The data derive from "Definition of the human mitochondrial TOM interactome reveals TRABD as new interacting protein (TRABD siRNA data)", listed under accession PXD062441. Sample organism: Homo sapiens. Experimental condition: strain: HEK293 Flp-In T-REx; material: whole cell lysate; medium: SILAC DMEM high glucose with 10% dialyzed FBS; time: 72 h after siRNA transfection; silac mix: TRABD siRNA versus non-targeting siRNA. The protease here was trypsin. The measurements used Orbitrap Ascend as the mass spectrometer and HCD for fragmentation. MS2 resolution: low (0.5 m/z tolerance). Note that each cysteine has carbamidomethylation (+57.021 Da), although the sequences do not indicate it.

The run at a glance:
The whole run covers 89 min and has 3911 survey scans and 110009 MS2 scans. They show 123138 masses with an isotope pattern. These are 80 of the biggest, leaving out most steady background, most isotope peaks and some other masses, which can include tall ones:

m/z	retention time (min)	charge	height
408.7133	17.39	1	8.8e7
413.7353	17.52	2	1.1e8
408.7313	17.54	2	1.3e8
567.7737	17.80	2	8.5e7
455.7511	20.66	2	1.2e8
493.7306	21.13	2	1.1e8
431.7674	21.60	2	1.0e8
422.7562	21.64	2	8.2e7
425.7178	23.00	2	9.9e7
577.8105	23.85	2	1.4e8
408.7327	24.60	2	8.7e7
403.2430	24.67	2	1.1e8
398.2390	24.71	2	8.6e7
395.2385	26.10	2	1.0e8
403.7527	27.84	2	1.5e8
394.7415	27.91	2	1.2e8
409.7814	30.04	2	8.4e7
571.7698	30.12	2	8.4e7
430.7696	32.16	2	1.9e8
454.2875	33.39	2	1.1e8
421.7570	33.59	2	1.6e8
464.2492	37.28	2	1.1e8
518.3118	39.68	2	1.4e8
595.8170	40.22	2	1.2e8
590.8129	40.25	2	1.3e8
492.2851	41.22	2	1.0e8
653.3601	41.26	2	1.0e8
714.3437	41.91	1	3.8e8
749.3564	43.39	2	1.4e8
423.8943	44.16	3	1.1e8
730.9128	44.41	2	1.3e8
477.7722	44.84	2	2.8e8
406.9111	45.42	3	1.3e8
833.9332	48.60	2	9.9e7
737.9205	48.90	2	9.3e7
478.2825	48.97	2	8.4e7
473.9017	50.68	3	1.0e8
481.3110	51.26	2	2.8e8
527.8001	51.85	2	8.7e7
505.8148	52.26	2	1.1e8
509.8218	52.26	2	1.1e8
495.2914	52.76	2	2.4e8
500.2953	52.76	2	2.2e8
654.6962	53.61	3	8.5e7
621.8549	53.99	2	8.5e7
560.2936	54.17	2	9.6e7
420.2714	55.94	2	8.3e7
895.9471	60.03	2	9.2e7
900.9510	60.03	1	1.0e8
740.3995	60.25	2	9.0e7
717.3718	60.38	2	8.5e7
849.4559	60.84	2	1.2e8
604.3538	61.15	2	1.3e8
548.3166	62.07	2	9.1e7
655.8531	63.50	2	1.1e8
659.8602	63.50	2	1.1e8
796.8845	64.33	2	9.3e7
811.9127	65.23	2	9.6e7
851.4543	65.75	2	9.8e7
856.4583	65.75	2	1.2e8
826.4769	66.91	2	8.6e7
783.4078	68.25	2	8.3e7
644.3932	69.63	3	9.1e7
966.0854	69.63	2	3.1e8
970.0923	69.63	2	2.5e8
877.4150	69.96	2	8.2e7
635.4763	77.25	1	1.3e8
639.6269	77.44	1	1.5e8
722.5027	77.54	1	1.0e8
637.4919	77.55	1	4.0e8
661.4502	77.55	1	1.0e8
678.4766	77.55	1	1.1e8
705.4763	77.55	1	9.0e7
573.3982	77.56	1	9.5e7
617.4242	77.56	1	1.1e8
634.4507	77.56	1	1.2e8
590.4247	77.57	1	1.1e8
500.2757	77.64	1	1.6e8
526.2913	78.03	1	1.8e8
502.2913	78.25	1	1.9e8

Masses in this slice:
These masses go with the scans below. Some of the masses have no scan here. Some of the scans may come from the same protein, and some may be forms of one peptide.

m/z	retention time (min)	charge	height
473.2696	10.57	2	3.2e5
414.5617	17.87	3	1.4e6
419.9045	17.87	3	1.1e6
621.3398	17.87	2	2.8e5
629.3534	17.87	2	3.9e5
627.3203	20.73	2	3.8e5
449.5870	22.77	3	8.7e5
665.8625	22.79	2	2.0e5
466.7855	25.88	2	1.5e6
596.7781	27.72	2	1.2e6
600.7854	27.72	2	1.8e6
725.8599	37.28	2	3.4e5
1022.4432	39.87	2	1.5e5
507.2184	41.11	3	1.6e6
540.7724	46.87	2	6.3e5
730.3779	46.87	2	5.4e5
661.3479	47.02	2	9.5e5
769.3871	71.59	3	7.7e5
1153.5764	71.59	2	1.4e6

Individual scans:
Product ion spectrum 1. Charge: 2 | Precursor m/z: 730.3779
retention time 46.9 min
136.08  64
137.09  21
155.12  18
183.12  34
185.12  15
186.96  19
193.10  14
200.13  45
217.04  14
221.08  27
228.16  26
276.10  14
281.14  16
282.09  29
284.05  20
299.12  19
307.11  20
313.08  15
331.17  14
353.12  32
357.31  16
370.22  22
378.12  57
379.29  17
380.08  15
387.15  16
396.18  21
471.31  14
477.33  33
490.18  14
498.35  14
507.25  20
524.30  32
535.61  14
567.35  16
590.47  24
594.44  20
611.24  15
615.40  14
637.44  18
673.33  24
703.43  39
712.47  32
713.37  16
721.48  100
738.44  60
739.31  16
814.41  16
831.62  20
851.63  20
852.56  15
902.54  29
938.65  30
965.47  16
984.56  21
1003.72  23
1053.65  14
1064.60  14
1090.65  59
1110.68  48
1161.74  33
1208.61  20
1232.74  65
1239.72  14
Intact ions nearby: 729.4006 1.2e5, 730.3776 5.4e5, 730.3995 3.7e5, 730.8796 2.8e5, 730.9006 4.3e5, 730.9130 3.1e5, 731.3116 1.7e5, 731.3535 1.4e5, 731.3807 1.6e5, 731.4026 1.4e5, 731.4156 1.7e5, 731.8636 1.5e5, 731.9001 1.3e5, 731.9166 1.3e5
Match: YGEGDSLTLQQLK[+8.0142] - 0.99
What each peak is:
136.08  64 <unassigned>
137.09  21 <unassigned>
155.12  18 <y1>
183.12  34 <unassigned>
185.12  15 <unassigned>
186.96  19 <unassigned>
193.10  14 <a2>
200.13  45 <unassigned>
217.04  14 <unassigned>
221.08  27 <b2>
228.16  26 <unassigned>
276.10  14 <unassigned>
281.14  16 <unassigned>
282.09  29 <unassigned>
284.05  20 <unassigned>
299.12  19 <unassigned>
307.11  20 <unassigned>
313.08  15 <unassigned>
331.17  14 <unassigned>
353.12  32 <unassigned>
357.31  16 <unassigned>
370.22  22 <unassigned>
378.12  57 <unassigned>
379.29  17 <unassigned>
380.08  15 <unassigned>
387.15  16 <unassigned>
396.18  21 <y3>
471.31  14 <unassigned>
477.33  33 <unassigned>
490.18  14 <unassigned>
498.35  14 <unassigned>
507.25  20 <y4-17>
524.30  32 <y4>
535.61  14 <unassigned>
567.35  16 <unassigned>
590.47  24 <unassigned>
594.44  20 <unassigned>
611.24  15 <unassigned>
615.40  14 <unassigned>
637.44  18 <y5>
673.33  24 <unassigned>
703.43  39 <unassigned>
712.47  32 <unassigned>
713.37  16 <unassigned>
721.48  100 <p-18^2>
738.44  60 <y6>
739.31  16 <y6+i>
814.41  16 <unassigned>
831.62  20 <unassigned>
851.63  20 <y7>
852.56  15 <unassigned>
902.54  29 <unassigned>
938.65  30 <y8>
965.47  16 <unassigned>
984.56  21 <unassigned>
1003.72  23 <unassigned>
1053.65  14 <y9>
1064.60  14 <b10>
1090.65  59 <unassigned>
1110.68  48 <y10>
1161.74  33 <unassigned>
1208.61  20 <unassigned>
1232.74  65 <unassigned>
1239.72  14 <y11>

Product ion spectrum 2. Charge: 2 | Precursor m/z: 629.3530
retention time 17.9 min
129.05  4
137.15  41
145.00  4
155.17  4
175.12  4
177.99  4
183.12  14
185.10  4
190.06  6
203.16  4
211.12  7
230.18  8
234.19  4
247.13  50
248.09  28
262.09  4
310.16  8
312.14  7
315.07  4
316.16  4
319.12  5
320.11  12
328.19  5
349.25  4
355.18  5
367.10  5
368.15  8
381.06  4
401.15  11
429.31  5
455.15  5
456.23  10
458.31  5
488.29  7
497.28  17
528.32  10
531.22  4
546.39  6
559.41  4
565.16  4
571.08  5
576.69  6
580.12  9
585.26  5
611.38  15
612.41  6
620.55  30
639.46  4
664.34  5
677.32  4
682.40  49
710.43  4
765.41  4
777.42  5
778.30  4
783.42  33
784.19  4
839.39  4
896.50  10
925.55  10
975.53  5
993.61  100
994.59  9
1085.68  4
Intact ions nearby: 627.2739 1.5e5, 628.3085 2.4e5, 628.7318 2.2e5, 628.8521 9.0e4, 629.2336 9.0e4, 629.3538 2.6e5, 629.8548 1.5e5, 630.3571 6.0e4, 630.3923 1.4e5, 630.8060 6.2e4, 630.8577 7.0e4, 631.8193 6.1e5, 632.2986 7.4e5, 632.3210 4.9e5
Match: QK[+8.0142]PITPETAEK[+8.0142] - 0.99
What each peak is:
129.05  4 <unassigned>
137.15  41 <y1-18>
145.00  4 <unassigned>
155.17  4 <y1>
175.12  4 <unassigned>
177.99  4 <unassigned>
183.12  14 <unassigned>
185.10  4 <unassigned>
190.06  6 <unassigned>
203.16  4 <unassigned>
211.12  7 <unassigned>
230.18  8 <unassigned>
234.19  4 <unassigned>
247.13  50 <b2-18>
248.09  28 <unassigned>
262.09  4 <unassigned>
310.16  8 <unassigned>
312.14  7 <unassigned>
315.07  4 <unassigned>
316.16  4 <unassigned>
319.12  5 <unassigned>
320.11  12 <unassigned>
328.19  5 <unassigned>
349.25  4 <unassigned>
355.18  5 <y3>
367.10  5 <unassigned>
368.15  8 <unassigned>
381.06  4 <unassigned>
401.15  11 <unassigned>
429.31  5 <unassigned>
455.15  5 <unassigned>
456.23  10 <y4>
458.31  5 <b4-17>
488.29  7 <unassigned>
497.28  17 <y9^2>
528.32  10 <unassigned>
531.22  4 <unassigned>
546.39  6 <unassigned>
559.41  4 <b5-17>
565.16  4 <unassigned>
571.08  5 <unassigned>
576.69  6 <unassigned>
580.12  9 <unassigned>
585.26  5 <y5>
611.38  15 <unassigned>
612.41  6 <unassigned>
620.55  30 <p-18^2>
639.46  4 <unassigned>
664.34  5 <y6-18>
677.32  4 <unassigned>
682.40  49 <y6>
710.43  4 <unassigned>
765.41  4 <y7-18>
777.42  5 <unassigned>
778.30  4 <unassigned>
783.42  33 <y7>
784.19  4 <unassigned>
839.39  4 <unassigned>
896.50  10 <y8>
925.55  10 <unassigned>
975.53  5 <y9-18>
993.61  100 <y9>
994.59  9 <y9+i>
1085.68  4 <b10-18>

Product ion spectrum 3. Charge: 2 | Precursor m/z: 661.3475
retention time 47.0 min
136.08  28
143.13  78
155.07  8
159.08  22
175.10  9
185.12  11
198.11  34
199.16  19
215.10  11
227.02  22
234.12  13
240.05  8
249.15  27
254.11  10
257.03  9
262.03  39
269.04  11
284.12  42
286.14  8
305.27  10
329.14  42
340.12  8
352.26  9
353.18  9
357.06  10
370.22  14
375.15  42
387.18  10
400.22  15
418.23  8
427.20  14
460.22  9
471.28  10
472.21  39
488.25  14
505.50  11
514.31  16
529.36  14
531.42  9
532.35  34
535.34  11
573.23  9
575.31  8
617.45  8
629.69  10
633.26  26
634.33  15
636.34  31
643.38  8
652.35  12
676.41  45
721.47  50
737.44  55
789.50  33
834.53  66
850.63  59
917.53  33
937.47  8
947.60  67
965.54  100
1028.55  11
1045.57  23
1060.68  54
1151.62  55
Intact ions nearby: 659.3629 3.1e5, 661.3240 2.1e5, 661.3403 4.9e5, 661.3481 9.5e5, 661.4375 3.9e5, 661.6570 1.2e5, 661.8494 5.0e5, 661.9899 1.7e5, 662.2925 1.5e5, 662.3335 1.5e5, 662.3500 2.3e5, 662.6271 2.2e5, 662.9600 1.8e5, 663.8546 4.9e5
Match: TCLLISYTTNK[+8.0142] - 0.99
What each peak is:
136.08  28 <Y immonium>
143.13  78 <unassigned>
155.07  8 <y1>
159.08  22 <unassigned>
175.10  9 <unassigned>
185.12  11 <unassigned>
198.11  34 <unassigned>
199.16  19 <unassigned>
215.10  11 <unassigned>
227.02  22 <unassigned>
234.12  13 <a2>
240.05  8 <unassigned>
249.15  27 <unassigned>
254.11  10 <unassigned>
257.03  9 <unassigned>
262.03  39 <b2>
269.04  11 <unassigned>
284.12  42 <unassigned>
286.14  8 <unassigned>
305.27  10 <unassigned>
329.14  42 <unassigned>
340.12  8 <unassigned>
352.26  9 <y3-18 or y6-18^2>
353.18  9 <unassigned>
357.06  10 <unassigned>
370.22  14 <y3>
375.15  42 <b3>
387.18  10 <unassigned>
400.22  15 <unassigned>
418.23  8 <unassigned>
427.20  14 <unassigned>
460.22  9 <a4>
471.28  10 <y4>
472.21  39 <unassigned>
488.25  14 <b4>
505.50  11 <unassigned>
514.31  16 <unassigned>
529.36  14 <unassigned>
531.42  9 <unassigned>
532.35  34 <unassigned>
535.34  11 <unassigned>
573.23  9 <unassigned>
575.31  8 <unassigned>
617.45  8 <y5-17>
629.69  10 <unassigned>
633.26  26 <unassigned>
634.33  15 <unassigned>
636.34  31 <unassigned>
643.38  8 <unassigned>
652.35  12 <p-18^2>
676.41  45 <unassigned>
721.47  50 <y6>
737.44  55 <unassigned>
789.50  33 <unassigned>
834.53  66 <y7>
850.63  59 <unassigned>
917.53  33 <unassigned>
937.47  8 <unassigned>
947.60  67 <y8>
965.54  100 <unassigned>
1028.55  11 <unassigned>
1045.57  23 <unassigned>
1060.68  54 <y9>
1151.62  55 <unassigned>

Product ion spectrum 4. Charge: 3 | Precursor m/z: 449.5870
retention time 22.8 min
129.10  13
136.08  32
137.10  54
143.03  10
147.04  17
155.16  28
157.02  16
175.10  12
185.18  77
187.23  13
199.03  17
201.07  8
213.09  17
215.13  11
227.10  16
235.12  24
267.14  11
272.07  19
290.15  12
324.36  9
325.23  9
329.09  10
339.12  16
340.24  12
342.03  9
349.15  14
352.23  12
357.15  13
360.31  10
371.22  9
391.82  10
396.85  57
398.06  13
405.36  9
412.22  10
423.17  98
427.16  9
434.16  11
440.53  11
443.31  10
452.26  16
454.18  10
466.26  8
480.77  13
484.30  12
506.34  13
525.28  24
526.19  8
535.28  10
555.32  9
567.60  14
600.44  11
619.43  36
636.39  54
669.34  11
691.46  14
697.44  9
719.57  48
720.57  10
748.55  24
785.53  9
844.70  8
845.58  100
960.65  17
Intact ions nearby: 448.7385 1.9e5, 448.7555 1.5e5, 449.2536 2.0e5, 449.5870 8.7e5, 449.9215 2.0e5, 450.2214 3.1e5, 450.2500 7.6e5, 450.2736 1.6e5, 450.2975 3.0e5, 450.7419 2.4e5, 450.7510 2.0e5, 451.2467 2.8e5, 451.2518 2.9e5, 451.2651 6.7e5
Match: LVSSDPEINTK[+8.0142]K[+8.0142] - 0.99
What each peak is:
129.10  13 <unassigned>
136.08  32 <unassigned>
137.10  54 <y1-18>
143.03  10 <unassigned>
147.04  17 <unassigned>
155.16  28 <y1>
157.02  16 <unassigned>
175.10  12 <unassigned>
185.18  77 <a2>
187.23  13 <unassigned>
199.03  17 <unassigned>
201.07  8 <unassigned>
213.09  17 <unassigned>
215.13  11 <unassigned>
227.10  16 <unassigned>
235.12  24 <unassigned>
267.14  11 <unassigned>
272.07  19 <unassigned>
290.15  12 <unassigned>
324.36  9 <unassigned>
325.23  9 <unassigned>
329.09  10 <unassigned>
339.12  16 <unassigned>
340.24  12 <unassigned>
342.03  9 <unassigned>
349.15  14 <unassigned>
352.23  12 <unassigned>
357.15  13 <unassigned>
360.31  10 <unassigned>
371.22  9 <unassigned>
391.82  10 <unassigned>
396.85  57 <unassigned>
398.06  13 <unassigned>
405.36  9 <unassigned>
412.22  10 <b8-18^2 or y11^3>
423.17  98 <y7^2>
427.16  9 <unassigned>
434.16  11 <unassigned>
440.53  11 <unassigned>
443.31  10 <unassigned>
452.26  16 <unassigned>
454.18  10 <unassigned>
466.26  8 <unassigned>
480.77  13 <y8^2>
484.30  12 <b5-18>
506.34  13 <y4>
525.28  24 <unassigned>
526.19  8 <unassigned>
535.28  10 <unassigned>
555.32  9 <unassigned>
567.60  14 <unassigned>
600.44  11 <unassigned>
619.43  36 <y5>
636.39  54 <unassigned>
669.34  11 <unassigned>
691.46  14 <unassigned>
697.44  9 <unassigned>
719.57  48 <unassigned>
720.57  10 <unassigned>
748.55  24 <y6>
785.53  9 <unassigned>
844.70  8 <unassigned>
845.58  100 <y7>
960.65  17 <y8>

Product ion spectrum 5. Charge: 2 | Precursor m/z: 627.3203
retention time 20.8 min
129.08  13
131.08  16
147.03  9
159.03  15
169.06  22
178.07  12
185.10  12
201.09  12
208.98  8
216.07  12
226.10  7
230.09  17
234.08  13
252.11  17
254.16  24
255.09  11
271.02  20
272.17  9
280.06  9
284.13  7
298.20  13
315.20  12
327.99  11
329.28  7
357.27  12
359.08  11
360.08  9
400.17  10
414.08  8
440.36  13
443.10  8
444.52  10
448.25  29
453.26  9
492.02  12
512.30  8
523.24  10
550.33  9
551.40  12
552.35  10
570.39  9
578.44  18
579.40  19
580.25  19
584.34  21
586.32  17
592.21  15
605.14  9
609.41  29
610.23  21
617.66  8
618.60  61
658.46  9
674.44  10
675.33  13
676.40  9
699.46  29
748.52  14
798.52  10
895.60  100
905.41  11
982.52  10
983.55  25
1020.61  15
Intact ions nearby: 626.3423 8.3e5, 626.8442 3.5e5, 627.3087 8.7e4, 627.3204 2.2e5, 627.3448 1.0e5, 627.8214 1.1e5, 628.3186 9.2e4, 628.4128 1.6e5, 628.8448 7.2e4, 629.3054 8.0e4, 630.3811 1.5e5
Match: SAAEPVASTPASR[+10.0083] - 0.99
What each peak is:
129.08  13 <unassigned>
131.08  16 <a2>
147.03  9 <unassigned>
159.03  15 <b2>
169.06  22 <unassigned>
178.07  12 <unassigned>
185.10  12 <y1>
201.09  12 <unassigned>
208.98  8 <unassigned>
216.07  12 <unassigned>
226.10  7 <unassigned>
230.09  17 <b3>
234.08  13 <unassigned>
252.11  17 <unassigned>
254.16  24 <unassigned>
255.09  11 <unassigned>
271.02  20 <unassigned>
272.17  9 <unassigned>
280.06  9 <unassigned>
284.13  7 <unassigned>
298.20  13 <unassigned>
315.20  12 <unassigned>
327.99  11 <unassigned>
329.28  7 <unassigned>
357.27  12 <unassigned>
359.08  11 <unassigned>
360.08  9 <unassigned>
400.17  10 <unassigned>
414.08  8 <unassigned>
440.36  13 <y4>
443.10  8 <unassigned>
444.52  10 <unassigned>
448.25  29 <unassigned>
453.26  9 <unassigned>
492.02  12 <unassigned>
512.30  8 <unassigned>
523.24  10 <unassigned>
550.33  9 <unassigned>
551.40  12 <unassigned>
552.35  10 <unassigned>
570.39  9 <unassigned>
578.44  18 <unassigned>
579.40  19 <unassigned>
580.25  19 <unassigned>
584.34  21 <unassigned>
586.32  17 <unassigned>
592.21  15 <unassigned>
605.14  9 <unassigned>
609.41  29 <unassigned>
610.23  21 <unassigned>
617.66  8 <unassigned>
618.60  61 <p-18^2>
658.46  9 <unassigned>
674.44  10 <unassigned>
675.33  13 <unassigned>
676.40  9 <unassigned>
699.46  29 <y7>
748.52  14 <unassigned>
798.52  10 <y8>
895.60  100 <y9>
905.41  11 <unassigned>
982.52  10 <b11>
983.55  25 <unassigned>
1020.61  15 <unassigned>

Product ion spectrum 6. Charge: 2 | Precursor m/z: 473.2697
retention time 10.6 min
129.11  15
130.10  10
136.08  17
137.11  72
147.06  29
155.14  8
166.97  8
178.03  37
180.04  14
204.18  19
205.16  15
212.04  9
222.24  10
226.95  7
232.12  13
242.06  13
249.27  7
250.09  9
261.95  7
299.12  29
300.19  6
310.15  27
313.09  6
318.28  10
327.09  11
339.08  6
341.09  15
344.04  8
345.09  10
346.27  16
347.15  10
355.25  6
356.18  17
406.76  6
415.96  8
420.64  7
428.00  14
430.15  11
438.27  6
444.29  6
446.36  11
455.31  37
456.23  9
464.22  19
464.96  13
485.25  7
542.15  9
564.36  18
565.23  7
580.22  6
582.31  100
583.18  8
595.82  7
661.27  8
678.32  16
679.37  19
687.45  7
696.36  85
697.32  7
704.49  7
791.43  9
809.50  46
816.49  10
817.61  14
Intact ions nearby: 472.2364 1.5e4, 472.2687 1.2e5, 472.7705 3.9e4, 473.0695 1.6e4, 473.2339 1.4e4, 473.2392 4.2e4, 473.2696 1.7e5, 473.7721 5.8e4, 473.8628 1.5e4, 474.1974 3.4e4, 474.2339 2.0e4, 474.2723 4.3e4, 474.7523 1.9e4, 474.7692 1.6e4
Match: K[+8.0142]INPENSK[+8.0142] - 0.99
What each peak is:
129.11  15 <unassigned>
130.10  10 <unassigned>
136.08  17 <unassigned>
137.11  72 <y1-18>
147.06  29 <unassigned>
155.14  8 <y1>
166.97  8 <unassigned>
178.03  37 <unassigned>
180.04  14 <unassigned>
204.18  19 <unassigned>
205.16  15 <unassigned>
212.04  9 <unassigned>
222.24  10 <a2>
226.95  7 <unassigned>
232.12  13 <b2-18>
242.06  13 <y2>
249.27  7 <unassigned>
250.09  9 <b2>
261.95  7 <unassigned>
299.12  29 <unassigned>
300.19  6 <unassigned>
310.15  27 <unassigned>
313.09  6 <unassigned>
318.28  10 <unassigned>
327.09  11 <unassigned>
339.08  6 <unassigned>
341.09  15 <unassigned>
344.04  8 <unassigned>
345.09  10 <unassigned>
346.27  16 <b3-18>
347.15  10 <unassigned>
355.25  6 <unassigned>
356.18  17 <y3>
406.76  6 <unassigned>
415.96  8 <unassigned>
420.64  7 <unassigned>
428.00  14 <unassigned>
430.15  11 <unassigned>
438.27  6 <unassigned>
444.29  6 <b4-17>
446.36  11 <unassigned>
455.31  37 <unassigned>
456.23  9 <unassigned>
464.22  19 <p-18^2>
464.96  13 <unassigned>
485.25  7 <y4>
542.15  9 <unassigned>
564.36  18 <unassigned>
565.23  7 <unassigned>
580.22  6 <unassigned>
582.31  100 <y5>
583.18  8 <y5+i>
595.82  7 <unassigned>
661.27  8 <unassigned>
678.32  16 <y6-18>
679.37  19 <y6-17>
687.45  7 <b6-17>
696.36  85 <y6>
697.32  7 <y6+i>
704.49  7 <b6>
791.43  9 <b7>
809.50  46 <y7>
816.49  10 <unassigned>
817.61  14 <unassigned>

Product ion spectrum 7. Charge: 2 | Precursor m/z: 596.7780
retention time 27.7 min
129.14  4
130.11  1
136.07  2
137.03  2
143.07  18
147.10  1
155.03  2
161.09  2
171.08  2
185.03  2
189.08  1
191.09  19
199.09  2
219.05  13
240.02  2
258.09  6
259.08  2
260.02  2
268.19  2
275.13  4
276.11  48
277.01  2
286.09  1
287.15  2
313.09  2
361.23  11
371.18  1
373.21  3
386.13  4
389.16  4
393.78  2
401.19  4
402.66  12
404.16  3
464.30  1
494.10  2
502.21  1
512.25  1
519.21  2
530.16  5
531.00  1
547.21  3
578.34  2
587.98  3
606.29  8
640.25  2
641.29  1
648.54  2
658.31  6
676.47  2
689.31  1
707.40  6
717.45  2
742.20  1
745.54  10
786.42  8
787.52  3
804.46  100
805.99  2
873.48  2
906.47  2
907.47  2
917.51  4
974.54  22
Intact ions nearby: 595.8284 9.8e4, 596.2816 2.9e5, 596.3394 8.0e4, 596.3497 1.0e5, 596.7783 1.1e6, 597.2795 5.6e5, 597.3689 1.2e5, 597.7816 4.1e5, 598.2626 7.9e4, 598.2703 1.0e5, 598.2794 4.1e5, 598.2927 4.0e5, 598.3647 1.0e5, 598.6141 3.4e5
Match: SMGLPTSDEQK - 0.99
What each peak is:
129.14  4 <y1-18>
130.11  1 <unassigned>
136.07  2 <unassigned>
137.03  2 <unassigned>
143.07  18 <unassigned>
147.10  1 <unassigned>
155.03  2 <unassigned>
161.09  2 <unassigned>
171.08  2 <unassigned>
185.03  2 <unassigned>
189.08  1 <unassigned>
191.09  19 <a2>
199.09  2 <unassigned>
219.05  13 <b2>
240.02  2 <unassigned>
258.09  6 <b3-18>
259.08  2 <unassigned>
260.02  2 <unassigned>
268.19  2 <unassigned>
275.13  4 <y2>
276.11  48 <b3>
277.01  2 <unassigned>
286.09  1 <unassigned>
287.15  2 <unassigned>
313.09  2 <unassigned>
361.23  11 <a4>
371.18  1 <unassigned>
373.21  3 <unassigned>
386.13  4 <y3-18>
389.16  4 <b4>
393.78  2 <unassigned>
401.19  4 <unassigned>
402.66  12 <y7^2>
404.16  3 <y3>
464.30  1 <unassigned>
494.10  2 <unassigned>
502.21  1 <unassigned>
512.25  1 <unassigned>
519.21  2 <y4>
530.16  5 <unassigned>
531.00  1 <unassigned>
547.21  3 <unassigned>
578.34  2 <unassigned>
587.98  3 <p-18^2>
606.29  8 <y5>
640.25  2 <unassigned>
641.29  1 <unassigned>
648.54  2 <unassigned>
658.31  6 <unassigned>
676.47  2 <unassigned>
689.31  1 <unassigned>
707.40  6 <y6>
717.45  2 <unassigned>
742.20  1 <unassigned>
745.54  10 <unassigned>
786.42  8 <y7-18>
787.52  3 <y7-18+i>
804.46  100 <y7>
805.99  2 <unassigned>
873.48  2 <unassigned>
906.47  2 <unassigned>
907.47  2 <unassigned>
917.51  4 <y8>
974.54  22 <y9>

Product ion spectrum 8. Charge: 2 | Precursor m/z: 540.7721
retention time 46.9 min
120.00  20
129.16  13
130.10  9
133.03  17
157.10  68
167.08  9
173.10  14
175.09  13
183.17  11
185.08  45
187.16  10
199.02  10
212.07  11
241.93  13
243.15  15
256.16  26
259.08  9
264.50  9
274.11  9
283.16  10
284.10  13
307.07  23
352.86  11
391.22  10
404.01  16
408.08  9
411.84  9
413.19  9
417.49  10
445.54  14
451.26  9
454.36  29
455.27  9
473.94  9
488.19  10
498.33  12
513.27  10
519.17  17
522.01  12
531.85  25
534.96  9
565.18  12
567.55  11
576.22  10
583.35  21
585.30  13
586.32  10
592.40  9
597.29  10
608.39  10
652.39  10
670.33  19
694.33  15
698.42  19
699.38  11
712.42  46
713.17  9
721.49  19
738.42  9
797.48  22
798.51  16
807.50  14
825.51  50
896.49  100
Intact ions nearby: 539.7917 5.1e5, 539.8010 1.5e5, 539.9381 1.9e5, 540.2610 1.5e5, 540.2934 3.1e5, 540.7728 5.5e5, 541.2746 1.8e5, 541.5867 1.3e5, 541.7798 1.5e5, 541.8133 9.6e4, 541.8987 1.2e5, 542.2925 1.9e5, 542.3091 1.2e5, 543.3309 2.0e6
Match: ALAIEEFCK - 0.99
What each peak is:
120.00  20 <F immonium>
129.16  13 <y1-18>
130.10  9 <unassigned>
133.03  17 <unassigned>
157.10  68 <a2>
167.08  9 <b2-18>
173.10  14 <unassigned>
175.09  13 <unassigned>
183.17  11 <unassigned>
185.08  45 <b2>
187.16  10 <unassigned>
199.02  10 <unassigned>
212.07  11 <unassigned>
241.93  13 <unassigned>
243.15  15 <unassigned>
256.16  26 <b3>
259.08  9 <unassigned>
264.50  9 <unassigned>
274.11  9 <unassigned>
283.16  10 <unassigned>
284.10  13 <unassigned>
307.07  23 <y2>
352.86  11 <unassigned>
391.22  10 <unassigned>
404.01  16 <unassigned>
408.08  9 <unassigned>
411.84  9 <unassigned>
413.19  9 <unassigned>
417.49  10 <unassigned>
445.54  14 <unassigned>
451.26  9 <unassigned>
454.36  29 <y3>
455.27  9 <y3+i>
473.94  9 <unassigned>
488.19  10 <unassigned>
498.33  12 <b5>
513.27  10 <unassigned>
519.17  17 <unassigned>
522.01  12 <unassigned>
531.85  25 <p-18^2>
534.96  9 <unassigned>
565.18  12 <unassigned>
567.55  11 <unassigned>
576.22  10 <unassigned>
583.35  21 <y4>
585.30  13 <unassigned>
586.32  10 <unassigned>
592.40  9 <unassigned>
597.29  10 <unassigned>
608.39  10 <unassigned>
652.39  10 <unassigned>
670.33  19 <unassigned>
694.33  15 <unassigned>
698.42  19 <unassigned>
699.38  11 <unassigned>
712.42  46 <y5>
713.17  9 <unassigned>
721.49  19 <unassigned>
738.42  9 <unassigned>
797.48  22 <unassigned>
798.51  16 <unassigned>
807.50  14 <unassigned>
825.51  50 <y6>
896.49  100 <y7>

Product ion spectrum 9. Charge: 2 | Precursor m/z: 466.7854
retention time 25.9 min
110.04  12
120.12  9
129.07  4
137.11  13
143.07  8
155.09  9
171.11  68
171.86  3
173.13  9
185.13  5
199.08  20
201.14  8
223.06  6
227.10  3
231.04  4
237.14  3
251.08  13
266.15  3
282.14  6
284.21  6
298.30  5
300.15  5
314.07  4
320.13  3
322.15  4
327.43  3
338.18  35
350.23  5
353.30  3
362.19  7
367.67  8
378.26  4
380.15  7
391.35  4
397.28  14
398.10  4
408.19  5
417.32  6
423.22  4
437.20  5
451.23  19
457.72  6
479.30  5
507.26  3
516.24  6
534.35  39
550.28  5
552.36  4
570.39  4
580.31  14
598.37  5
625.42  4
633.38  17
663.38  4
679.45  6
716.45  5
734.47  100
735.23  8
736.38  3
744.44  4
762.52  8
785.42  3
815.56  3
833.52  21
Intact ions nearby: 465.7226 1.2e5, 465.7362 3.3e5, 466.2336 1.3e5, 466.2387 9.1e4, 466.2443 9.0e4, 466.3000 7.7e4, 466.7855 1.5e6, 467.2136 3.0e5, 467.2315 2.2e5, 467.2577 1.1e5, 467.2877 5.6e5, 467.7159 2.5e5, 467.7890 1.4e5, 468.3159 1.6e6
Match: VVTVHLEK[+8.0142] - 0.99
What each peak is:
110.04  12 <H immonium>
120.12  9 <unassigned>
129.07  4 <unassigned>
137.11  13 <y1-18>
143.07  8 <unassigned>
155.09  9 <y1>
171.11  68 <a2>
171.86  3 <unassigned>
173.13  9 <unassigned>
185.13  5 <unassigned>
199.08  20 <b2>
201.14  8 <unassigned>
223.06  6 <unassigned>
227.10  3 <unassigned>
231.04  4 <unassigned>
237.14  3 <unassigned>
251.08  13 <unassigned>
266.15  3 <y2-18>
282.14  6 <b3-18>
284.21  6 <y2>
298.30  5 <unassigned>
300.15  5 <b3>
314.07  4 <unassigned>
320.13  3 <unassigned>
322.15  4 <unassigned>
327.43  3 <unassigned>
338.18  35 <unassigned>
350.23  5 <unassigned>
353.30  3 <unassigned>
362.19  7 <unassigned>
367.67  8 <y6^2>
378.26  4 <unassigned>
380.15  7 <unassigned>
391.35  4 <unassigned>
397.28  14 <y3>
398.10  4 <y3+i>
408.19  5 <unassigned>
417.32  6 <unassigned>
423.22  4 <unassigned>
437.20  5 <unassigned>
451.23  19 <unassigned>
457.72  6 <unassigned>
479.30  5 <unassigned>
507.26  3 <unassigned>
516.24  6 <y4-18>
534.35  39 <y4>
550.28  5 <unassigned>
552.36  4 <unassigned>
570.39  4 <unassigned>
580.31  14 <unassigned>
598.37  5 <unassigned>
625.42  4 <unassigned>
633.38  17 <y5>
663.38  4 <unassigned>
679.45  6 <unassigned>
716.45  5 <y6-18>
734.47  100 <y6>
735.23  8 <unassigned>
736.38  3 <unassigned>
744.44  4 <unassigned>
762.52  8 <unassigned>
785.42  3 <unassigned>
815.56  3 <y7-18>
833.52  21 <y7>

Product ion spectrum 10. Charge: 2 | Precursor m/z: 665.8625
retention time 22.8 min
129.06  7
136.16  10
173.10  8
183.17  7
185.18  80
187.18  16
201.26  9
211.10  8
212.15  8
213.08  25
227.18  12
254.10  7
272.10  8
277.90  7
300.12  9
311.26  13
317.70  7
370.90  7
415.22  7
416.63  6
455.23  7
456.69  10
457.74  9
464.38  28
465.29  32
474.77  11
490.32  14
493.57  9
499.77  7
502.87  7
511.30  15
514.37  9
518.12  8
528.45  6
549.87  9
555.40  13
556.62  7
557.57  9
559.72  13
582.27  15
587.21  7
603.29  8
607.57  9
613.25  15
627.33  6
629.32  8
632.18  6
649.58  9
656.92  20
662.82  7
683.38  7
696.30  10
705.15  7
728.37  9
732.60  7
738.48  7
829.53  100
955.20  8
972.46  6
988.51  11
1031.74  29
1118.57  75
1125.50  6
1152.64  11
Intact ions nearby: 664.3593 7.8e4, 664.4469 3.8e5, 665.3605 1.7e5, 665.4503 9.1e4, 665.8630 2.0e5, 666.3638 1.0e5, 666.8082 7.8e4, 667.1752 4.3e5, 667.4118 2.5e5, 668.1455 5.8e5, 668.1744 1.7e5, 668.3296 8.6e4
Relative to scan 4, this peptide measures about 16.03 Da lighter. Moved by the same mass, divided by the ion's charge: that scan's y4 to 490.32, y5 to 603.29, y7 to 829.53, y7^2 to 415.22.
Match: LVSSDPEINTKK - 0.99
What each peak is:
129.06  7 <y1-18>
136.16  10 <unassigned>
173.10  8 <unassigned>
183.17  7 <unassigned>
185.18  80 <a2>
187.18  16 <unassigned>
201.26  9 <unassigned>
211.10  8 <unassigned>
212.15  8 <unassigned>
213.08  25 <b2>
227.18  12 <unassigned>
254.10  7 <unassigned>
272.10  8 <a3>
277.90  7 <unassigned>
300.12  9 <b3>
311.26  13 <unassigned>
317.70  7 <unassigned>
370.90  7 <unassigned>
415.22  7 <y7^2>
416.63  6 <unassigned>
455.23  7 <unassigned>
456.69  10 <unassigned>
457.74  9 <unassigned>
464.38  28 <unassigned>
465.29  32 <unassigned>
474.77  11 <unassigned>
490.32  14 <y4>
493.57  9 <unassigned>
499.77  7 <unassigned>
502.87  7 <unassigned>
511.30  15 <unassigned>
514.37  9 <unassigned>
518.12  8 <unassigned>
528.45  6 <unassigned>
549.87  9 <unassigned>
555.40  13 <unassigned>
556.62  7 <unassigned>
557.57  9 <unassigned>
559.72  13 <y10^2>
582.27  15 <unassigned>
587.21  7 <unassigned>
603.29  8 <y5>
607.57  9 <unassigned>
613.25  15 <unassigned>
627.33  6 <unassigned>
629.32  8 <unassigned>
632.18  6 <unassigned>
649.58  9 <unassigned>
656.92  20 <p-18^2>
662.82  7 <unassigned>
683.38  7 <unassigned>
696.30  10 <unassigned>
705.15  7 <unassigned>
728.37  9 <b7>
732.60  7 <unassigned>
738.48  7 <unassigned>
829.53  100 <y7>
955.20  8 <unassigned>
972.46  6 <unassigned>
988.51  11 <unassigned>
1031.74  29 <unassigned>
1118.57  75 <y10>
1125.50  6 <unassigned>
1152.64  11 <unassigned>

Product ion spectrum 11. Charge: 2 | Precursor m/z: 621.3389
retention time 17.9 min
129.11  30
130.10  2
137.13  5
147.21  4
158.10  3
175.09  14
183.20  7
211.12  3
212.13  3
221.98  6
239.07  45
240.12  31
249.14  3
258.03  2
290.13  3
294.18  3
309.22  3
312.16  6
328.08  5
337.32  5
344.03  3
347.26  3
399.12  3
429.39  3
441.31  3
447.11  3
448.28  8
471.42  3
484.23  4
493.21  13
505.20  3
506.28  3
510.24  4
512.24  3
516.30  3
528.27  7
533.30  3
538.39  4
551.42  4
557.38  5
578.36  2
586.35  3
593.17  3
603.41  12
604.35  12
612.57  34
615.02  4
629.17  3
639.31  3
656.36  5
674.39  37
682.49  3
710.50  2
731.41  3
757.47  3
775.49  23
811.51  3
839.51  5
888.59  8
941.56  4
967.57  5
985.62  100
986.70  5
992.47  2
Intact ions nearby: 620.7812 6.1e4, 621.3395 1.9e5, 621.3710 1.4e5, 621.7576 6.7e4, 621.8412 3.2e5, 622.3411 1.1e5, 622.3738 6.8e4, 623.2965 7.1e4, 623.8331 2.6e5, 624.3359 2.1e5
Match: QKPITPETAEK - 0.99
What each peak is:
129.11  30 <y1-18>
130.10  2 <unassigned>
137.13  5 <unassigned>
147.21  4 <y1>
158.10  3 <unassigned>
175.09  14 <unassigned>
183.20  7 <unassigned>
211.12  3 <unassigned>
212.13  3 <unassigned>
221.98  6 <unassigned>
239.07  45 <unassigned>
240.12  31 <unassigned>
249.14  3 <unassigned>
258.03  2 <unassigned>
290.13  3 <unassigned>
294.18  3 <unassigned>
309.22  3 <unassigned>
312.16  6 <unassigned>
328.08  5 <unassigned>
337.32  5 <b3-17>
344.03  3 <unassigned>
347.26  3 <y3>
399.12  3 <unassigned>
429.39  3 <unassigned>
441.31  3 <unassigned>
447.11  3 <unassigned>
448.28  8 <y4>
471.42  3 <unassigned>
484.23  4 <unassigned>
493.21  13 <y9^2>
505.20  3 <unassigned>
506.28  3 <unassigned>
510.24  4 <unassigned>
512.24  3 <unassigned>
516.30  3 <unassigned>
528.27  7 <unassigned>
533.30  3 <unassigned>
538.39  4 <unassigned>
551.42  4 <b5-17>
557.38  5 <y10^2>
578.36  2 <unassigned>
586.35  3 <unassigned>
593.17  3 <unassigned>
603.41  12 <unassigned>
604.35  12 <unassigned>
612.57  34 <p-18^2>
615.02  4 <unassigned>
629.17  3 <unassigned>
639.31  3 <unassigned>
656.36  5 <y6-18>
674.39  37 <y6>
682.49  3 <unassigned>
710.50  2 <unassigned>
731.41  3 <unassigned>
757.47  3 <y7-18>
775.49  23 <y7>
811.51  3 <unassigned>
839.51  5 <unassigned>
888.59  8 <y8>
941.56  4 <unassigned>
967.57  5 <y9-18>
985.62  100 <y9>
986.70  5 <y9+i>
992.47  2 <unassigned>

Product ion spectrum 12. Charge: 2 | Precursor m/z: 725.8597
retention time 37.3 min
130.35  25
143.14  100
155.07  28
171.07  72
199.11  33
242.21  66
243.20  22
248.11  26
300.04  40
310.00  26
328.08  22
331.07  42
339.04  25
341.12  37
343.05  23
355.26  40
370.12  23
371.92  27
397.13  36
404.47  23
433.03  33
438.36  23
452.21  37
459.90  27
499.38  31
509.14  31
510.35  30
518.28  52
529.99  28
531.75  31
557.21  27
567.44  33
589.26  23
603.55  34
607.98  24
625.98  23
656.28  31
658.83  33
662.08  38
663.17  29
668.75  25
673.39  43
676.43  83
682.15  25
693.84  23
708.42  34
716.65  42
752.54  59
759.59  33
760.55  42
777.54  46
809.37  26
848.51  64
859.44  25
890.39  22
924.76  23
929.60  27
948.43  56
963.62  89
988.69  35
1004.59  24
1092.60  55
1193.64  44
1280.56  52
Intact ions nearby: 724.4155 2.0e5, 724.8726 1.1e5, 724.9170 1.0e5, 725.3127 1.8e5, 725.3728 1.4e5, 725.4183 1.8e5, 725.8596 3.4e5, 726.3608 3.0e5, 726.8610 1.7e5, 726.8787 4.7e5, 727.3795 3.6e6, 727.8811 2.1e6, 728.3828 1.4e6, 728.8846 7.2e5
Match: GLSTEDATSAYISK[+8.0142] - 0.99
What each peak is:
130.35  25 <unassigned>
143.14  100 <a2>
155.07  28 <y1>
171.07  72 <b2>
199.11  33 <unassigned>
242.21  66 <y2>
243.20  22 <unassigned>
248.11  26 <unassigned>
300.04  40 <unassigned>
310.00  26 <unassigned>
328.08  22 <unassigned>
331.07  42 <unassigned>
339.04  25 <unassigned>
341.12  37 <unassigned>
343.05  23 <unassigned>
355.26  40 <y3>
370.12  23 <unassigned>
371.92  27 <unassigned>
397.13  36 <unassigned>
404.47  23 <unassigned>
433.03  33 <unassigned>
438.36  23 <unassigned>
452.21  37 <unassigned>
459.90  27 <unassigned>
499.38  31 <unassigned>
509.14  31 <unassigned>
510.35  30 <unassigned>
518.28  52 <y4>
529.99  28 <unassigned>
531.75  31 <unassigned>
557.21  27 <unassigned>
567.44  33 <unassigned>
589.26  23 <y5>
603.55  34 <unassigned>
607.98  24 <unassigned>
625.98  23 <unassigned>
656.28  31 <unassigned>
658.83  33 <unassigned>
662.08  38 <unassigned>
663.17  29 <unassigned>
668.75  25 <unassigned>
673.39  43 <unassigned>
676.43  83 <y6>
682.15  25 <unassigned>
693.84  23 <unassigned>
708.42  34 <unassigned>
716.65  42 <p-18^2>
752.54  59 <unassigned>
759.59  33 <unassigned>
760.55  42 <unassigned>
777.54  46 <y7>
809.37  26 <unassigned>
848.51  64 <y8>
859.44  25 <unassigned>
890.39  22 <unassigned>
924.76  23 <unassigned>
929.60  27 <unassigned>
948.43  56 <unassigned>
963.62  89 <y9>
988.69  35 <unassigned>
1004.59  24 <unassigned>
1092.60  55 <y10>
1193.64  44 <y11>
1280.56  52 <y12>

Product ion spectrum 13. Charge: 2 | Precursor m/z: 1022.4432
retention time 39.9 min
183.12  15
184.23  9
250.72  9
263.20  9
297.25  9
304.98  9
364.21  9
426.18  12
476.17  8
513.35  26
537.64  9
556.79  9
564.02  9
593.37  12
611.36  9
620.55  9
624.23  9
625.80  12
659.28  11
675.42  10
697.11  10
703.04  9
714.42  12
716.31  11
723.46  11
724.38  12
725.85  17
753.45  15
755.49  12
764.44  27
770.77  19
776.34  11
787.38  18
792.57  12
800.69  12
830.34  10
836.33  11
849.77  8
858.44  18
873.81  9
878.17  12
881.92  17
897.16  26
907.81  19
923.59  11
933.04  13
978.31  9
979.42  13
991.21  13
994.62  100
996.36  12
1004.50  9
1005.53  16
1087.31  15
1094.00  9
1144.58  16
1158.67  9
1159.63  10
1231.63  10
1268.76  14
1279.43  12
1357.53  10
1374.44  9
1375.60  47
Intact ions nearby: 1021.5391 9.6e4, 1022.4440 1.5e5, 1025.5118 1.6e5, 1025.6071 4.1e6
Match: FDYSGVGSSDGNSEESTLGK[+8.0142] - 0.90
What each peak is:
183.12  15 <unassigned>
184.23  9 <unassigned>
250.72  9 <unassigned>
263.20  9 <b2>
297.25  9 <unassigned>
304.98  9 <unassigned>
364.21  9 <unassigned>
426.18  12 <b3>
476.17  8 <unassigned>
513.35  26 <y5>
537.64  9 <unassigned>
556.79  9 <unassigned>
564.02  9 <unassigned>
593.37  12 <unassigned>
611.36  9 <unassigned>
620.55  9 <unassigned>
624.23  9 <unassigned>
625.80  12 <unassigned>
659.28  11 <unassigned>
675.42  10 <unassigned>
697.11  10 <unassigned>
703.04  9 <unassigned>
714.42  12 <unassigned>
716.31  11 <unassigned>
723.46  11 <unassigned>
724.38  12 <unassigned>
725.85  17 <unassigned>
753.45  15 <y7-18>
755.49  12 <unassigned>
764.44  27 <unassigned>
770.77  19 <unassigned>
776.34  11 <unassigned>
787.38  18 <unassigned>
792.57  12 <unassigned>
800.69  12 <unassigned>
830.34  10 <unassigned>
836.33  11 <unassigned>
849.77  8 <unassigned>
858.44  18 <y8>
873.81  9 <unassigned>
878.17  12 <unassigned>
881.92  17 <unassigned>
897.16  26 <unassigned>
907.81  19 <unassigned>
923.59  11 <unassigned>
933.04  13 <unassigned>
978.31  9 <unassigned>
979.42  13 <unassigned>
991.21  13 <unassigned>
994.62  100 <unassigned>
996.36  12 <unassigned>
1004.50  9 <unassigned>
1005.53  16 <unassigned>
1087.31  15 <unassigned>
1094.00  9 <unassigned>
1144.58  16 <y11>
1158.67  9 <unassigned>
1159.63  10 <unassigned>
1231.63  10 <y12>
1268.76  14 <unassigned>
1279.43  12 <unassigned>
1357.53  10 <unassigned>
1374.44  9 <unassigned>
1375.60  47 <y14>

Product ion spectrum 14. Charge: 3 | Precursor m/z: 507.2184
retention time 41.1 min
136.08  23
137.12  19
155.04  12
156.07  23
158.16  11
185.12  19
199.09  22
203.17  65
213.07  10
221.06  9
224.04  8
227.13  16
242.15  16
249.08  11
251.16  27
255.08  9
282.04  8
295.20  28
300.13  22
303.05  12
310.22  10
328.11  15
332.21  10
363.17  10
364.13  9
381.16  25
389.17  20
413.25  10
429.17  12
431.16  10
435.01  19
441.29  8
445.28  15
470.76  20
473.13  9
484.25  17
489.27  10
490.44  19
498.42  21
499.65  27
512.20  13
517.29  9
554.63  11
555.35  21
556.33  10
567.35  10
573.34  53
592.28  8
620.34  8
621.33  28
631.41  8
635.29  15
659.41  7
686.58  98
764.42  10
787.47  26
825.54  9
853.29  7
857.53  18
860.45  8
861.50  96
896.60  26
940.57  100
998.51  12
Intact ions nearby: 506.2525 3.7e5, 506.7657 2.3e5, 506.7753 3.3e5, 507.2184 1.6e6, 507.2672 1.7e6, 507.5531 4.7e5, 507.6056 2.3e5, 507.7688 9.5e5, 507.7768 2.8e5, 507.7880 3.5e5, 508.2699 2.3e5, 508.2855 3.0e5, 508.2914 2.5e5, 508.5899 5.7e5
Match: FMDQHPEMDFSK[+8.0142] - 0.99
What each peak is:
136.08  23 <unassigned>
137.12  19 <unassigned>
155.04  12 <y1>
156.07  23 <unassigned>
158.16  11 <unassigned>
185.12  19 <unassigned>
199.09  22 <unassigned>
203.17  65 <unassigned>
213.07  10 <unassigned>
221.06  9 <unassigned>
224.04  8 <y2-18>
227.13  16 <unassigned>
242.15  16 <y2>
249.08  11 <unassigned>
251.16  27 <a2>
255.08  9 <unassigned>
282.04  8 <unassigned>
295.20  28 <unassigned>
300.13  22 <unassigned>
303.05  12 <unassigned>
310.22  10 <unassigned>
328.11  15 <unassigned>
332.21  10 <unassigned>
363.17  10 <unassigned>
364.13  9 <unassigned>
381.16  25 <unassigned>
389.17  20 <y3>
413.25  10 <unassigned>
429.17  12 <unassigned>
431.16  10 <y7^2>
435.01  19 <unassigned>
441.29  8 <unassigned>
445.28  15 <unassigned>
470.76  20 <unassigned>
473.13  9 <unassigned>
484.25  17 <unassigned>
489.27  10 <unassigned>
490.44  19 <unassigned>
498.42  21 <unassigned>
499.65  27 <y8^2 or b8-18^2>
512.20  13 <unassigned>
517.29  9 <unassigned>
554.63  11 <unassigned>
555.35  21 <unassigned>
556.33  10 <unassigned>
567.35  10 <unassigned>
573.34  53 <unassigned>
592.28  8 <unassigned>
620.34  8 <unassigned>
621.33  28 <y10^2>
631.41  8 <unassigned>
635.29  15 <y5>
659.41  7 <b5>
686.58  98 <y11^2>
764.42  10 <y6>
787.47  26 <unassigned>
825.54  9 <unassigned>
853.29  7 <unassigned>
857.53  18 <unassigned>
860.45  8 <unassigned>
861.50  96 <y7>
896.60  26 <unassigned>
940.57  100 <unassigned>
998.51  12 <y8>

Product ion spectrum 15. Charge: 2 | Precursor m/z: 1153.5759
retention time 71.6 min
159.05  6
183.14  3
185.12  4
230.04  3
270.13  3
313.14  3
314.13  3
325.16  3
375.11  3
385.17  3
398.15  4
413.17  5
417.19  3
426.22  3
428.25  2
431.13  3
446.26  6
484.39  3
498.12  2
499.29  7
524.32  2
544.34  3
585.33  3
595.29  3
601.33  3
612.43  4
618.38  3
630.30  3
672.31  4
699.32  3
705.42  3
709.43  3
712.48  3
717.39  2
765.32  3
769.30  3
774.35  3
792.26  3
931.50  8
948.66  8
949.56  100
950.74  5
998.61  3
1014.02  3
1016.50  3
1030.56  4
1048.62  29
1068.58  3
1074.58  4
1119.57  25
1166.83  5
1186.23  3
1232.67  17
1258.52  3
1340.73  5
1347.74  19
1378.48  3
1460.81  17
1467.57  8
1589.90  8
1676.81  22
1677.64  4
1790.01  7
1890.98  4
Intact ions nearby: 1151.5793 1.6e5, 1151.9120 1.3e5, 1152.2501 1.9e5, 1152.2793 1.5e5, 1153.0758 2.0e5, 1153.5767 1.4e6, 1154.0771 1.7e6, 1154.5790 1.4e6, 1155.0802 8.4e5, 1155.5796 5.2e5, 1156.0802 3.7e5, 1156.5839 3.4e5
Match: WTQTLSELDLAVPFCVNFR[+10.0083] - 0.99
What each peak is:
159.05  6 <unassigned>
183.14  3 <unassigned>
185.12  4 <y1>
230.04  3 <unassigned>
270.13  3 <b2-18>
313.14  3 <unassigned>
314.13  3 <y2-18>
325.16  3 <unassigned>
375.11  3 <unassigned>
385.17  3 <unassigned>
398.15  4 <b3-18>
413.17  5 <unassigned>
417.19  3 <unassigned>
426.22  3 <unassigned>
428.25  2 <y3-18>
431.13  3 <unassigned>
446.26  6 <y3>
484.39  3 <unassigned>
498.12  2 <unassigned>
499.29  7 <b4-18>
524.32  2 <unassigned>
544.34  3 <unassigned>
585.33  3 <unassigned>
595.29  3 <unassigned>
601.33  3 <unassigned>
612.43  4 <b5-18>
618.38  3 <unassigned>
630.30  3 <b5>
672.31  4 <unassigned>
699.32  3 <b6-18>
705.42  3 <y5>
709.43  3 <unassigned>
712.48  3 <unassigned>
717.39  2 <b6>
765.32  3 <unassigned>
769.30  3 <unassigned>
774.35  3 <unassigned>
792.26  3 <unassigned>
931.50  8 <a8 or y7-18>
948.66  8 <unassigned>
949.56  100 <y7>
950.74  5 <y7+i>
998.61  3 <unassigned>
1014.02  3 <unassigned>
1016.50  3 <unassigned>
1030.56  4 <y8-18>
1048.62  29 <y8>
1068.58  3 <unassigned>
1074.58  4 <b9>
1119.57  25 <y9>
1166.83  5 <unassigned>
1186.23  3 <unassigned>
1232.67  17 <y10>
1258.52  3 <unassigned>
1340.73  5 <b12-17>
1347.74  19 <y11>
1378.48  3 <unassigned>
1460.81  17 <y12>
1467.57  8 <unassigned>
1589.90  8 <y13>
1676.81  22 <y14>
1677.64  4 <y14+i>
1790.01  7 <y15>
1890.98  4 <y16>

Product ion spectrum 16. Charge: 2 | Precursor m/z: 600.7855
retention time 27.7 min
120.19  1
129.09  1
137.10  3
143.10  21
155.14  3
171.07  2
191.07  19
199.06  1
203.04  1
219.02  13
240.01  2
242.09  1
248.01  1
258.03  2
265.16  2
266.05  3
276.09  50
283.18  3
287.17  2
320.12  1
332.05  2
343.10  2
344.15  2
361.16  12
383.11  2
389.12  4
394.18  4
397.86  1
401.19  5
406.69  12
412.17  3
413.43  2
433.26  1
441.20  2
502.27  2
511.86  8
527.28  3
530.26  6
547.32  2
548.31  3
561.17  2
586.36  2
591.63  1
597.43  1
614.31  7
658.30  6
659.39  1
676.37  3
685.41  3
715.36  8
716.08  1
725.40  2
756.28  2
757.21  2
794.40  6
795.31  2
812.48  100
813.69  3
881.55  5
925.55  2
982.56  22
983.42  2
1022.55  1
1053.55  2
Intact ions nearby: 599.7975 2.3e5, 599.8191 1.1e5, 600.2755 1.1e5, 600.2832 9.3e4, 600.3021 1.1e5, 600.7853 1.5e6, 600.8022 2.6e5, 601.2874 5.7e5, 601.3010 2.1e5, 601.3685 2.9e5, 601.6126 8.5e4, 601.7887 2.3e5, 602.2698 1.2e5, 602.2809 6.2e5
Against scan 7, this peptide measures about 8.01 Da heavier. Shared peaks include scan 7's b2, b3 and b4. Shifted by that mass: that scan's y2 to 283.18, y3 to 412.17, y4 to 527.28, y5 to 614.31, y6 to 715.36.
Match: SMGLPTSDEQK[+8.0142] - 0.99
What each peak is:
120.19  1 <unassigned>
129.09  1 <unassigned>
137.10  3 <y1-18>
143.10  21 <unassigned>
155.14  3 <y1>
171.07  2 <unassigned>
191.07  19 <a2>
199.06  1 <unassigned>
203.04  1 <unassigned>
219.02  13 <b2>
240.01  2 <unassigned>
242.09  1 <unassigned>
248.01  1 <unassigned>
258.03  2 <b3-18>
265.16  2 <unassigned>
266.05  3 <y2-17>
276.09  50 <b3>
283.18  3 <y2>
287.17  2 <unassigned>
320.12  1 <unassigned>
332.05  2 <unassigned>
343.10  2 <unassigned>
344.15  2 <unassigned>
361.16  12 <a4>
383.11  2 <unassigned>
389.12  4 <b4>
394.18  4 <y3-18>
397.86  1 <unassigned>
401.19  5 <unassigned>
406.69  12 <y7^2>
412.17  3 <y3>
413.43  2 <unassigned>
433.26  1 <unassigned>
441.20  2 <unassigned>
502.27  2 <unassigned>
511.86  8 <unassigned>
527.28  3 <y4>
530.26  6 <unassigned>
547.32  2 <unassigned>
548.31  3 <unassigned>
561.17  2 <unassigned>
586.36  2 <unassigned>
591.63  1 <unassigned>
597.43  1 <unassigned>
614.31  7 <y5>
658.30  6 <unassigned>
659.39  1 <unassigned>
676.37  3 <unassigned>
685.41  3 <unassigned>
715.36  8 <y6>
716.08  1 <unassigned>
725.40  2 <unassigned>
756.28  2 <unassigned>
757.21  2 <unassigned>
794.40  6 <y7-18>
795.31  2 <unassigned>
812.48  100 <y7>
813.69  3 <unassigned>
881.55  5 <unassigned>
925.55  2 <y8>
982.56  22 <y9>
983.42  2 <y9+i>
1022.55  1 <unassigned>
1053.55  2 <unassigned>

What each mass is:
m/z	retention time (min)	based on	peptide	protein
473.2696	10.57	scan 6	K[+8.0142]INPENSK[+8.0142]	NUDC
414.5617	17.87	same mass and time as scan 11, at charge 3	QKPITPETAEK	CDC42
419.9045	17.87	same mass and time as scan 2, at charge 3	QK[+8.0142]PITPETAEK[+8.0142]	CDC42
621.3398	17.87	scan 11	QKPITPETAEK	CDC42
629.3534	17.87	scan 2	QK[+8.0142]PITPETAEK[+8.0142]	CDC42
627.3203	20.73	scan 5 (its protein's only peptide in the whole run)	SAAEPVASTPASR[+10.0083]	CSNK1E (rests on one peptide)
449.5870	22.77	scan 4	LVSSDPEINTK[+8.0142]K[+8.0142]	NUDC
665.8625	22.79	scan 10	LVSSDPEINTKK	NUDC
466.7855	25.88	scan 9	VVTVHLEK[+8.0142]	NUDC
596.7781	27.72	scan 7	SMGLPTSDEQK	NUDC
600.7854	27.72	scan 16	SMGLPTSDEQK[+8.0142]	NUDC
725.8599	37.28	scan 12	GLSTEDATSAYISK[+8.0142]	ACBD7
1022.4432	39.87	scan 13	FDYSGVGSSDGNSEESTLGK[+8.0142]	ABHD10
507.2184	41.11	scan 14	FMDQHPEMDFSK[+8.0142]	NUDC
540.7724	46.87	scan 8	ALAIEEFCK	ABHD10
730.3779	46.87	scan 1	YGEGDSLTLQQLK[+8.0142]	SLC39A14
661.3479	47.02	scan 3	TCLLISYTTNK[+8.0142]	CDC42
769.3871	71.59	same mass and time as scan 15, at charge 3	WTQTLSELDLAVPFCVNFR[+10.0083]	NUDC
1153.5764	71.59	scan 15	WTQTLSELDLAVPFCVNFR[+10.0083]	NUDC

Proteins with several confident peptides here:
- Scans 2, 3 and 11: 2 peptides of Cell division control protein 42 homolog (CDC42, P60953). These scans cover residues 17-27 and 134-144 of its 191 residues.
- Scans 4, 6, 7, 9, 10, 14, 15 and 16: 6 peptides of Nuclear migration protein nudC (NUDC, Q9Y266). These scans cover residues 174-192, 240-247, 257-275, 298-308 and 316-327 of its 331 residues.
- Scans 8 and 13: 2 peptides of Palmitoyl-protein thioesterase ABHD10, mitochondrial (ABHD10, Q9NUJ1). These scans cover residues 93-101 and 110-129 of its 306 residues.